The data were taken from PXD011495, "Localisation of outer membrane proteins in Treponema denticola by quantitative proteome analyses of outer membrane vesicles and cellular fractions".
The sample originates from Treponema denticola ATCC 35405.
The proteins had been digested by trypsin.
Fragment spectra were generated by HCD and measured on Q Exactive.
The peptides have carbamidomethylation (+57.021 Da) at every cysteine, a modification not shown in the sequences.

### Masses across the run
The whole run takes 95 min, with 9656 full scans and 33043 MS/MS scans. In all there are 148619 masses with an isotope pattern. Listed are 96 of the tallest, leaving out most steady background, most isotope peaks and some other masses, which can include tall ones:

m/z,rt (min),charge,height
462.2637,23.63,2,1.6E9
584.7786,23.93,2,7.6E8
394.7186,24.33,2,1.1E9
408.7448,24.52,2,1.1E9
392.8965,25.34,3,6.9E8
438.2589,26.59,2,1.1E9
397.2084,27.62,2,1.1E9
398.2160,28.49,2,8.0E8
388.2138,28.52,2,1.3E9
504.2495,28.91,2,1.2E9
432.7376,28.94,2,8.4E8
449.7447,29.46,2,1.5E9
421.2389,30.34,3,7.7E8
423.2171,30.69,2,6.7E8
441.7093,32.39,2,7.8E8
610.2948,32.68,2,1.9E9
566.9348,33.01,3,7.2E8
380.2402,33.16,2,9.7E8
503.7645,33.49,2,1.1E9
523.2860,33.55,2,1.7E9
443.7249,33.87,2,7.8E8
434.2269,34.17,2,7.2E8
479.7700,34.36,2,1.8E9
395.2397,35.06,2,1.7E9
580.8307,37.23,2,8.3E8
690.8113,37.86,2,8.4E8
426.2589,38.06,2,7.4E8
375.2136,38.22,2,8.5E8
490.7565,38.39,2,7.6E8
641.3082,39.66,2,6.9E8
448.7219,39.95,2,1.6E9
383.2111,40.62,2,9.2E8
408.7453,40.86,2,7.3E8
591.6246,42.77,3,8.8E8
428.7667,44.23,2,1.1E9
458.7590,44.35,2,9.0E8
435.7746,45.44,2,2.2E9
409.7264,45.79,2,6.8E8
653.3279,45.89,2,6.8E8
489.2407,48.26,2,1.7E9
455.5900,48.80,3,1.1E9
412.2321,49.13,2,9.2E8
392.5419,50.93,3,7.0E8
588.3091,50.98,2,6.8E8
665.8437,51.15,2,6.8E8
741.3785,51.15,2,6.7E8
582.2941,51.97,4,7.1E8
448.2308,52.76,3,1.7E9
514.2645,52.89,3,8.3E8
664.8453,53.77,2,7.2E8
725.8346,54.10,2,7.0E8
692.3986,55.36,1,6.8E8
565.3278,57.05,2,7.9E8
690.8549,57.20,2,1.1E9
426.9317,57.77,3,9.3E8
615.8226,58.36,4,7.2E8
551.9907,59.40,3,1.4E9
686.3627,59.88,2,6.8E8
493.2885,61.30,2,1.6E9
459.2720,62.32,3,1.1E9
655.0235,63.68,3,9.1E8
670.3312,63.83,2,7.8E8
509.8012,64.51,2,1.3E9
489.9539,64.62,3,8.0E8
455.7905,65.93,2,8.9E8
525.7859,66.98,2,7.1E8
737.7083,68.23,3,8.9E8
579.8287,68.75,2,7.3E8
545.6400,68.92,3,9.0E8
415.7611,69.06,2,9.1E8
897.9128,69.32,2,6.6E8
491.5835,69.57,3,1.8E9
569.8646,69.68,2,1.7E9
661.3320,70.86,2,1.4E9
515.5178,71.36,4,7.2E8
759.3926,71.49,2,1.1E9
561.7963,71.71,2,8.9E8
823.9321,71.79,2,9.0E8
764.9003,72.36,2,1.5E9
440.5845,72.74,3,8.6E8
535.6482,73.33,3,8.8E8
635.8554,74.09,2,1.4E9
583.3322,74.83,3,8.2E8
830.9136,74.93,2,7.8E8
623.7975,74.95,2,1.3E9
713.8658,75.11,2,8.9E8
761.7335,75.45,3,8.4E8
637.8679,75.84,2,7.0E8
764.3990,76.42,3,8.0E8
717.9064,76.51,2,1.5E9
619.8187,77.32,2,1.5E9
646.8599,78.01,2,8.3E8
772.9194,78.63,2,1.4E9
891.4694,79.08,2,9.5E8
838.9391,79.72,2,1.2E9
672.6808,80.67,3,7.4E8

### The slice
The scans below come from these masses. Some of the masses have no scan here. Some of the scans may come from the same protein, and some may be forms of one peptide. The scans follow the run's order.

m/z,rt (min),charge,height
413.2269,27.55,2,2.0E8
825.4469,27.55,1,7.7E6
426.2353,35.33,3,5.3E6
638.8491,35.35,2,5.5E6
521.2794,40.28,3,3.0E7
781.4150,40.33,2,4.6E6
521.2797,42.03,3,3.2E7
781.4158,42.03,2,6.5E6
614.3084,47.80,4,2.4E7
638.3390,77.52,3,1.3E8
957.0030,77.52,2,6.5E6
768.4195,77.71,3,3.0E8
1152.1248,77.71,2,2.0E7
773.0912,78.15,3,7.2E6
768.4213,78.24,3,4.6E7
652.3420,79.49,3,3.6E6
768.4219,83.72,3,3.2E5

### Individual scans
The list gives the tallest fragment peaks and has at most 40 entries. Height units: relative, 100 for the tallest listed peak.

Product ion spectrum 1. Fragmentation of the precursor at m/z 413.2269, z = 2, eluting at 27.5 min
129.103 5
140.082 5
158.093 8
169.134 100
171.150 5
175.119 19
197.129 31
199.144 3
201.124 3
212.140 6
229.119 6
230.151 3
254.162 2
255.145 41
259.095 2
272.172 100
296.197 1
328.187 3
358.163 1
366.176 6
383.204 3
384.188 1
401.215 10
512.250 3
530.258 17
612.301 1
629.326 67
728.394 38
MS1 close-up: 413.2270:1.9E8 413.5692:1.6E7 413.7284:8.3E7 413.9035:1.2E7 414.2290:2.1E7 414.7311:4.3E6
Fragment assignments: [(175.119, "y1"), (272.172, "y2"), (401.215, "y3"), (530.258, "y4"), (629.326, "y5"), (728.394, "y6"), (197.129, "b2"), (296.197, "b3"), (158.093, "y1-NH3"), (254.162, "y2-H2O"), (255.145, "y2-NH3"), (383.204, "y3-H2O"), (384.188, "y3-NH3"), (512.250, "y4-H2O"), (612.301, "y5-NH3"), (169.134, "a2"), (171.150, "internal-VV-CO"), (199.144, "internal-VV"), (201.124, "internal-VE-CO"), (229.119, "internal-VE"), (259.095, "internal-EE"), (328.187, "internal-VVE"), (358.163, "internal-VEE")]
Best hit: PVVEEPR (almost certain, 99%)

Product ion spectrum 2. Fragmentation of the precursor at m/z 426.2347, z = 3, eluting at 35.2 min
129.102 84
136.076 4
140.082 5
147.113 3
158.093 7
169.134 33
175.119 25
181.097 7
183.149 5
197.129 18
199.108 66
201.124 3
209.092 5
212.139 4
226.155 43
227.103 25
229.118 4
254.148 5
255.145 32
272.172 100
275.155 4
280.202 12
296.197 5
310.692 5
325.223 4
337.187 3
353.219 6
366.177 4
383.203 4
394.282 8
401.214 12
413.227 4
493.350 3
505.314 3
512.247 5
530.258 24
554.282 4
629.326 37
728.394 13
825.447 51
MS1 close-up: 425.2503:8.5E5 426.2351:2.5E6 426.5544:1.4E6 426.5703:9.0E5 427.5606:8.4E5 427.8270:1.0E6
Relative to scan 1, the neutral mass is about 451.24 Da heavier. The peaks in common include scan 1's y1, y2, y3, y4, y5 and y6.
Fragment assignments: [(175.119, "y1"), (272.172, "y2"), (401.214, "y3"), (530.258, "y4"), (629.326, "y5"), (728.394, "y6"), (825.447, "y7"), (413.227, "y7(2+)"), (227.103, "b2"), (275.155, "b5(2+)"), (158.093, "y1-NH3"), (255.145, "y2-NH3"), (383.203, "y3-H2O"), (512.247, "y4-H2O"), (209.092, "b2-H2O"), (199.108, "a2"), (169.134, "internal-PV-CO"), (197.129, "internal-PV"), (201.124, "internal-VE-CO"), (226.155, "internal-PK"), (229.118, "internal-VE"), (296.197, "internal-PVV"), (325.223, "internal-KPV"), (554.282, "internal-PVVEE")]
Best hit: PEPKPVVEEPR (almost certain, 99%)

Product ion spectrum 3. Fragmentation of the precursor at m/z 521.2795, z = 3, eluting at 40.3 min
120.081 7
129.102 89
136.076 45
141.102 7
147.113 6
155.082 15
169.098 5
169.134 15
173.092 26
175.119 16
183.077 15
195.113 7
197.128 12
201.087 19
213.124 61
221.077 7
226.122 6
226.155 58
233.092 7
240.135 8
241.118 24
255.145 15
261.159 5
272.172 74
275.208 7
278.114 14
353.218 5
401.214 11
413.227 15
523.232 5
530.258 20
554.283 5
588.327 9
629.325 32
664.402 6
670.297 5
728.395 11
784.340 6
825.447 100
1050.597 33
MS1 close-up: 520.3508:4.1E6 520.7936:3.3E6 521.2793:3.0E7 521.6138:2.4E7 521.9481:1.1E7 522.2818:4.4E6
Against scan 2, the neutral mass is about 285.13 Da heavier. The peaks in common include that scan's y1, y2, y3, y4, y5, y6, y7 and y7(2+).
Fragment assignments: [(175.119, "y1"), (272.172, "y2"), (401.214, "y3"), (530.258, "y4"), (629.325, "y5"), (728.395, "y6"), (825.447, "y7"), (413.227, "y7(2+)"), (1050.597, "y9"), (201.087, "b2"), (255.145, "y2-NH3"), (588.327, "y10-H2O(2+)"), (183.077, "b2-H2O"), (173.092, "a2"), (141.102, "internal-AP-CO"), (169.098, "internal-AP"), (169.134, "internal-PV-CO"), (197.128, "internal-PV"), (213.124, "internal-PE[Methyl]-CO"), (226.155, "internal-PK"), (240.135, "internal-AAP"), (241.118, "internal-PE[Methyl]"), (554.283, "internal-PVVEE")]
Best hit: EAAPE[Methyl]PKPVVEEPR (highly likely, 85%)

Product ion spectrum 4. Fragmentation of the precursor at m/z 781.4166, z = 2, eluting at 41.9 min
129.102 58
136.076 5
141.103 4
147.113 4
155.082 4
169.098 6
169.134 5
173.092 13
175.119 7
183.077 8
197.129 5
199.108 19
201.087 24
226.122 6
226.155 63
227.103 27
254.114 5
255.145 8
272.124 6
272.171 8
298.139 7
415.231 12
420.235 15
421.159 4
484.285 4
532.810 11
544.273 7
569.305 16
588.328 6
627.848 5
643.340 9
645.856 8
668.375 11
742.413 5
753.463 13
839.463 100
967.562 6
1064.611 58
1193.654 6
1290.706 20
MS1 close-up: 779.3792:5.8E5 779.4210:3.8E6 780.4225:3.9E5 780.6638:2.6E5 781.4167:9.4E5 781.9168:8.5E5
The same neutral mass as scan 3, at another charge, but 2 min later. A modification may sit on another residue here, which would move the fragments between the two sites. Shared peaks include scan 3's b2, y1 and y2.
Fragment assignments: [(175.119, "y1"), (272.171, "y2"), (415.231, "y3"), (544.273, "y4"), (643.340, "y5"), (742.413, "y6"), (839.463, "y7"), (420.235, "y7(2+)"), (967.562, "y8"), (484.285, "y8(2+)"), (1064.611, "y9"), (532.810, "y9(2+)"), (1193.654, "y10"), (1290.706, "y11"), (645.856, "y11(2+)"), (201.087, "b2"), (272.124, "b3"), (255.145, "y2-NH3"), (588.328, "y10-H2O(2+)"), (183.077, "b2-H2O"), (254.114, "b3-H2O"), (173.092, "a2"), (141.103, "internal-AP-CO"), (169.098, "internal-AP"), (169.134, "internal-PV-CO"), (197.129, "internal-PV"), (199.108, "internal-PE-CO"), (226.155, "internal-PK"), (227.103, "internal-PE"), (298.139, "internal-APE")]
Best hit: EAAPEPKPVVEE[Methyl]PR (highly likely, 85%)

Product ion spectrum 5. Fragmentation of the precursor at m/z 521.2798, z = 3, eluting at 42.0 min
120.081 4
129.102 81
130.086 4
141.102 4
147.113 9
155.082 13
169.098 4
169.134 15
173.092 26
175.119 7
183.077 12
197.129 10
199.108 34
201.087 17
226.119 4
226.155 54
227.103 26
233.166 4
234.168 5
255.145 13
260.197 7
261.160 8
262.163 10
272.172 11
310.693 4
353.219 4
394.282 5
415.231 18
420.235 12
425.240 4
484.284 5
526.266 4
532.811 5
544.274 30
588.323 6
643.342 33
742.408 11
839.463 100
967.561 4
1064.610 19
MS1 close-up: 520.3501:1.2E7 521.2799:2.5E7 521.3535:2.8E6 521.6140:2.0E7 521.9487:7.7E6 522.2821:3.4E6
The same precursor as scan 3, but 2 min later. A modification may sit on another residue here, which would move the fragments between the two sites. The peaks in common include scan 3's b2, y1 and y2.
Fragment assignments: [(175.119, "y1"), (272.172, "y2"), (415.231, "y3"), (544.274, "y4"), (643.342, "y5"), (742.408, "y6"), (839.463, "y7"), (420.235, "y7(2+)"), (967.561, "y8"), (484.284, "y8(2+)"), (1064.610, "y9"), (532.811, "y9(2+)"), (201.087, "b2"), (255.145, "y2-NH3"), (526.266, "y4-H2O"), (588.323, "y10-H2O(2+)"), (183.077, "b2-H2O"), (173.092, "a2"), (141.102, "internal-AP-CO"), (169.098, "internal-AP"), (169.134, "internal-PV-CO"), (197.129, "internal-PV"), (199.108, "internal-PE-CO"), (226.155, "internal-PK"), (227.103, "internal-PE"), (425.240, "internal-PVVE")]
Best hit: EAAPEPKPVVEE[Methyl]PR (highly likely, 90%)

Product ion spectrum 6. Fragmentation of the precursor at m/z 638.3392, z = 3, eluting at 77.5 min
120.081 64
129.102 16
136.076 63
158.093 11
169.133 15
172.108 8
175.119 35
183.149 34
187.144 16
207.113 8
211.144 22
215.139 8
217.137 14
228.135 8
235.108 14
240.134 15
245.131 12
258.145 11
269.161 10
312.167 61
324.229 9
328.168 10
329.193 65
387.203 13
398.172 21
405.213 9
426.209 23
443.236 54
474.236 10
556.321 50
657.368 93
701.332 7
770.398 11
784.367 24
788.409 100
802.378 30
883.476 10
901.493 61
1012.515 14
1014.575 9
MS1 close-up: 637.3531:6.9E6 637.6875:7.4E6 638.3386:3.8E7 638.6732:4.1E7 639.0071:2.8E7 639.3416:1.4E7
Fragment assignments: [(175.119, "y1"), (329.193, "y3"), (443.236, "y4"), (556.321, "y5"), (657.368, "y6"), (788.409, "y7"), (901.493, "y8"), (1014.575, "y9"), (258.145, "b2"), (802.378, "b6"), (1012.515, "b8"), (158.093, "y1-NH3"), (312.167, "y3-NH3"), (426.209, "y4-NH3"), (770.398, "y7-H2O"), (883.476, "y8-H2O"), (240.134, "b2-H2O"), (474.236, "b4-H2O"), (784.367, "b6-H2O"), (183.149, "internal-PI-CO"), (187.144, "internal-TL-CO"), (207.113, "internal-AY-CO"), (211.144, "internal-PI"), (215.139, "internal-TL"), (217.137, "internal-IM-CO"), (228.135, "internal-LN"), (235.108, "internal-AY"), (245.131, "internal-IM"), (324.229, "internal-PII"), (398.172, "internal-AYY"), (120.081, "immonium F"), (136.076, "immonium Y")]
Best hit: EKAYYFPIIMTLNPGR (almost certain, 99%)

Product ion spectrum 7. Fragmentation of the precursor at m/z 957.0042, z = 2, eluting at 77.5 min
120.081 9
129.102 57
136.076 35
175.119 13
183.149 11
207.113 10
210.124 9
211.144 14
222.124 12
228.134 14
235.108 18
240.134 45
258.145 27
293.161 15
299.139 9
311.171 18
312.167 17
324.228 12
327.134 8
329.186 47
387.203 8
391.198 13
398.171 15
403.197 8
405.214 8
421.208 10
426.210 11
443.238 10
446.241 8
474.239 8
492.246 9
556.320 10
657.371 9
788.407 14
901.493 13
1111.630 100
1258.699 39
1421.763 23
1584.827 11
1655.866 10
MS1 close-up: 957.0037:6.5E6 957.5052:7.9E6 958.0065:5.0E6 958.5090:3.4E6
The same neutral mass as scan 6, in a different charge state and at about the same time. Shared peaks include scan 6's b2, y1, y4, y5, y6, y7 and y8.
Fragment assignments: [(175.119, "y1"), (443.238, "y4"), (556.320, "y5"), (657.371, "y6"), (788.407, "y7"), (901.493, "y8"), (1111.630, "y10"), (1258.699, "y11"), (1421.763, "y12"), (1655.866, "y14"), (258.145, "b2"), (329.186, "b3"), (492.246, "b4"), (1584.827, "b13"), (312.167, "y3-NH3"), (426.210, "y4-NH3"), (240.134, "b2-H2O"), (311.171, "b3-H2O"), (474.239, "b4-H2O"), (183.149, "internal-PI-CO"), (207.113, "internal-AY-CO"), (211.144, "internal-PI"), (228.134, "internal-LN"), (235.108, "internal-AY"), (299.139, "internal-YY-CO"), (324.228, "internal-PII"), (327.134, "internal-YY"), (398.171, "internal-AYY"), (120.081, "immonium F"), (136.076, "immonium Y")]
Best hit: EKAYYFPIIMTLNPGR (almost certain, 99%)

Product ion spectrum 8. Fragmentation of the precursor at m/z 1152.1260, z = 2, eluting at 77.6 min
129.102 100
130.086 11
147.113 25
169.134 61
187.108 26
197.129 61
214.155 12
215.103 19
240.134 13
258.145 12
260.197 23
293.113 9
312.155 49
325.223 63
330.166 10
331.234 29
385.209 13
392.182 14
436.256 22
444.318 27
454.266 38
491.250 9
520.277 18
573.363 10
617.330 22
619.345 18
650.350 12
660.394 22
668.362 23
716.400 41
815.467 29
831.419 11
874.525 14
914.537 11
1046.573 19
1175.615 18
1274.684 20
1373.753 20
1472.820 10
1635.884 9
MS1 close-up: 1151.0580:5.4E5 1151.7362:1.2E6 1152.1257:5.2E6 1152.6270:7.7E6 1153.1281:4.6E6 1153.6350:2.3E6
Fragment assignments: [(147.113, "y1"), (260.197, "y2"), (331.234, "y3"), (444.318, "y4"), (573.363, "y5"), (660.394, "y6"), (874.525, "y8"), (1046.573, "y10"), (1175.615, "y11"), (1274.684, "y12"), (1373.753, "y13"), (1472.820, "y14"), (1635.884, "y15"), (215.103, "b2"), (312.155, "b3"), (668.362, "b6"), (831.419, "b7"), (129.102, "y1-H2O"), (130.086, "y1-NH3"), (650.350, "b6-H2O"), (187.108, "a2"), (169.134, "internal-VP-CO"), (197.129, "internal-VP"), (240.134, "internal-KE-H2O"), (258.145, "internal-KE"), (293.113, "internal-EY"), (325.223, "internal-PVK"), (330.166, "internal-DTL"), (385.209, "internal-VVEG"), (392.182, "internal-EYV"), (454.266, "internal-PVKE"), (491.250, "internal-EYVV"), (520.277, "internal-VKEY"), (617.330, "internal-PVKEY"), (716.400, "internal-PVKEYV")]
Best hit: DVPVKEYVVVEGDTLSEIALK (almost certain, 99%)

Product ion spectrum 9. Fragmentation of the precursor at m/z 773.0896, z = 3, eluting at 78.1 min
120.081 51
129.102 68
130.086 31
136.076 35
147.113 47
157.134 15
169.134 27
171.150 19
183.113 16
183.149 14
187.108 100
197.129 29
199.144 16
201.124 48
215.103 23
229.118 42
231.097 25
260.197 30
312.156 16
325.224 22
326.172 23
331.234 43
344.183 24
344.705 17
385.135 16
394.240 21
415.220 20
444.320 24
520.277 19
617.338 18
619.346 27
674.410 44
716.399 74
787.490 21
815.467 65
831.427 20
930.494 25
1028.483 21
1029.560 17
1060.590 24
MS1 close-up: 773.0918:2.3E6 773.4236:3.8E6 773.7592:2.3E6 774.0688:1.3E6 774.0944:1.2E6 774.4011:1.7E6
Compared with scan 8, this peptide measures about 14.01 Da heavier. Recurring here: that scan's b2, b3, b7, y1, y2, y3 and y4. Moved by the same mass: that scan's y6 to 674.410, y10 to 1060.590.
Fragment assignments: [(147.113, "y1"), (260.197, "y2"), (331.234, "y3"), (444.320, "y4"), (674.410, "y6"), (787.490, "y7"), (1060.590, "y10"), (215.103, "b2"), (312.156, "b3"), (831.427, "b7"), (930.494, "b8"), (1029.560, "b9"), (129.102, "y1-H2O"), (130.086, "y1-NH3"), (326.172, "b6-NH3(2+)"), (187.108, "a2"), (169.134, "internal-VP-CO"), (171.150, "internal-VV-CO"), (183.113, "internal-LS-H2O"), (197.129, "internal-VP"), (199.144, "internal-VV"), (201.124, "internal-LS"), (229.118, "internal-VE"), (231.097, "internal-SE[Methyl]"), (325.224, "internal-PVK"), (344.183, "internal-LSE[Methyl]"), (415.220, "internal-SE[Methyl]IA"), (520.277, "internal-VKEY"), (716.399, "internal-PVKEYV"), (136.076, "immonium Y")]
Best hit: DVPVKEYVVVEGDTLSE[Methyl]IALK (highly likely, 85%)

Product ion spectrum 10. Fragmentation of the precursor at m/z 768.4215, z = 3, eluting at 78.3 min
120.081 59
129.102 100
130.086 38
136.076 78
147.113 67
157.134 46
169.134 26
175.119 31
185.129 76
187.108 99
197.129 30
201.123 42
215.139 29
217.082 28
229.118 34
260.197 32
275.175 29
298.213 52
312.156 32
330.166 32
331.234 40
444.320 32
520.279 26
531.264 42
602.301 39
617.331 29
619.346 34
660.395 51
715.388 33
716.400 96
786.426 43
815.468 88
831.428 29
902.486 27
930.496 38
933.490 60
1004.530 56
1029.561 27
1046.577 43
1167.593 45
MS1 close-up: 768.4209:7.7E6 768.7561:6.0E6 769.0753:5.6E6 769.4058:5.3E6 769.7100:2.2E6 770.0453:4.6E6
Same neutral mass as scan 8, at another charge. The peaks in common include that scan's b3, b7, y1, y2, y3, y4, y6 and y10.
Fragment assignments: [(147.113, "y1"), (260.197, "y2"), (331.234, "y3"), (444.320, "y4"), (660.395, "y6"), (1046.577, "y10"), (312.156, "b3"), (831.428, "b7"), (930.496, "b8"), (1029.561, "b9"), (129.102, "y1-H2O"), (130.086, "y1-NH3"), (187.108, "a2"), (298.213, "internal-VVV"), (330.166, "internal-DTL"), (520.279, "internal-VKEY"), (617.331, "internal-PVKEY"), (716.400, "internal-PVKEYV"), (136.076, "immonium Y")]
Best hit: DVPVKEYVVVEGDTLSEIALK (almost certain, 99%)

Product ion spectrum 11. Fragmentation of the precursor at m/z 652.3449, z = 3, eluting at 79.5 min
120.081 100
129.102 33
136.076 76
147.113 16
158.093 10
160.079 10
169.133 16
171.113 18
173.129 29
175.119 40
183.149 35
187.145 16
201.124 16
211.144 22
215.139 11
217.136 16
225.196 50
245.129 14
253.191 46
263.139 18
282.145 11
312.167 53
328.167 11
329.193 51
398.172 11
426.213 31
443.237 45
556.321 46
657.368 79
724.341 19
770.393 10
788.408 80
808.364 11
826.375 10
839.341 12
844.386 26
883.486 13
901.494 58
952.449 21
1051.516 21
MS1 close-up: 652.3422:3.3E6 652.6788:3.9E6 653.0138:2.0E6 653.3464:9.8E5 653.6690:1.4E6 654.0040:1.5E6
Against scan 6, the neutral mass is about 42.02 Da heavier. The peaks in common include scan 6's y1, y3, y4, y5, y6, y7 and y8. Shifted by that mass: scan 6's b6 to 844.386.
Fragment assignments: [(175.119, "y1"), (329.193, "y3"), (443.237, "y4"), (556.321, "y5"), (657.368, "y6"), (788.408, "y7"), (901.494, "y8"), (844.386, "b6"), (158.093, "y1-NH3"), (312.167, "y3-NH3"), (426.213, "y4-NH3"), (770.393, "y7-H2O"), (883.486, "y8-H2O"), (282.145, "b2-H2O"), (826.375, "b6-H2O"), (183.149, "internal-PI-CO"), (187.145, "internal-TL-CO"), (211.144, "internal-PI"), (215.139, "internal-TL"), (217.136, "internal-FP-CO"), (245.129, "internal-FP"), (398.172, "internal-AYY"), (120.081, "immonium F"), (136.076, "immonium Y")]
Best hit: [Acetyl]-EKAYYFPIIMTLNPGR (more likely than not, 75%)

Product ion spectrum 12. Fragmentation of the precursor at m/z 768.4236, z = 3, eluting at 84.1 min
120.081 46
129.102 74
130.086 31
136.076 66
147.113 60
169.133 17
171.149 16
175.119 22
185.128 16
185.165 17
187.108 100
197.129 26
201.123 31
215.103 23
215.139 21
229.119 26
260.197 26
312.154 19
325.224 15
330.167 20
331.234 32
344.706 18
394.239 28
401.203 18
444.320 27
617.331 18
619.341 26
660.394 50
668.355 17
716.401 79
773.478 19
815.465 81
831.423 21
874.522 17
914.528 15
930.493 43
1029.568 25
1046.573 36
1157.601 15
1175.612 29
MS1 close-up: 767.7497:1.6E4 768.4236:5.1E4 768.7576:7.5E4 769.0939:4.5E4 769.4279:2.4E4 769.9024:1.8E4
The same precursor as scan 10, but 6 min later. The peaks in common include that scan's b8, b9, y1, y2, y3, y4, y6 and y10.
Fragment assignments: [(147.113, "y1"), (260.197, "y2"), (331.234, "y3"), (444.320, "y4"), (660.394, "y6"), (773.478, "y7"), (874.522, "y8"), (1046.573, "y10"), (1175.612, "y11"), (215.103, "b2"), (312.154, "b3"), (668.355, "b6"), (831.423, "b7"), (930.493, "b8"), (1029.568, "b9"), (129.102, "y1-H2O"), (130.086, "y1-NH3"), (1157.601, "y11-H2O"), (187.108, "a2"), (169.133, "internal-VP-CO"), (185.128, "internal-IA"), (197.129, "internal-VP"), (201.123, "internal-LS"), (215.139, "internal-TL"), (229.119, "internal-VE"), (325.224, "internal-PVK"), (330.167, "internal-DTL"), (401.203, "internal-SEIA"), (617.331, "internal-PVKEY"), (716.401, "internal-PVKEYV"), (136.076, "immonium Y")]
Best hit: DVPVKEYVVVEGDTLSEIALK (highly likely, 90%)

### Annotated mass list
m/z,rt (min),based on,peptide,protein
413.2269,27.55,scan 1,PVVEEPR,LysM domain protein (Q73RR7)
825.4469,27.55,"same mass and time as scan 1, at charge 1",PVVEEPR,LysM domain protein (Q73RR7)
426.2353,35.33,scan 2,PEPKPVVEEPR,LysM domain protein (Q73RR7)
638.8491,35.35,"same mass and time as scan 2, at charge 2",PEPKPVVEEPR,LysM domain protein (Q73RR7)
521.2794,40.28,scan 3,EAAPE[Methyl]PKPVVEEPR,LysM domain protein (Q73RR7)
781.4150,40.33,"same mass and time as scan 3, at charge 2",EAAPE[Methyl]PKPVVEEPR,LysM domain protein (Q73RR7)
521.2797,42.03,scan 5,EAAPEPKPVVEE[Methyl]PR,LysM domain protein (Q73RR7)
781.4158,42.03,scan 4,EAAPEPKPVVEE[Methyl]PR,LysM domain protein (Q73RR7)
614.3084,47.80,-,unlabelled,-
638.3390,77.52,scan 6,EKAYYFPIIMTLNPGR,LysM domain protein (Q73RR7)
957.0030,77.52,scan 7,EKAYYFPIIMTLNPGR,LysM domain protein (Q73RR7)
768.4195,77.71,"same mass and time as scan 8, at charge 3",DVPVKEYVVVEGDTLSEIALK,LysM domain protein (Q73RR7)
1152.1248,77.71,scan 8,DVPVKEYVVVEGDTLSEIALK,LysM domain protein (Q73RR7)
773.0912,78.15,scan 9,DVPVKEYVVVEGDTLSE[Methyl]IALK,LysM domain protein (Q73RR7)
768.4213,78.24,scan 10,DVPVKEYVVVEGDTLSEIALK,LysM domain protein (Q73RR7)
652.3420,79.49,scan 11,[Acetyl]-EKAYYFPIIMTLNPGR (uncertain),"LysM domain protein (Q73RR7), if the peptide is right"
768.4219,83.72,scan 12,DVPVKEYVVVEGDTLSEIALK,LysM domain protein (Q73RR7)

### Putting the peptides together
- Scans 1, 2, 3, 4, 5, 6, 7, 8, 9, 10 and 12: 5 peptides of LysM domain protein (TDE_0018, Q73RR7). These scans cover residues 50-84 and 90-105 of its 166 residues. Scan 11 may belong here too.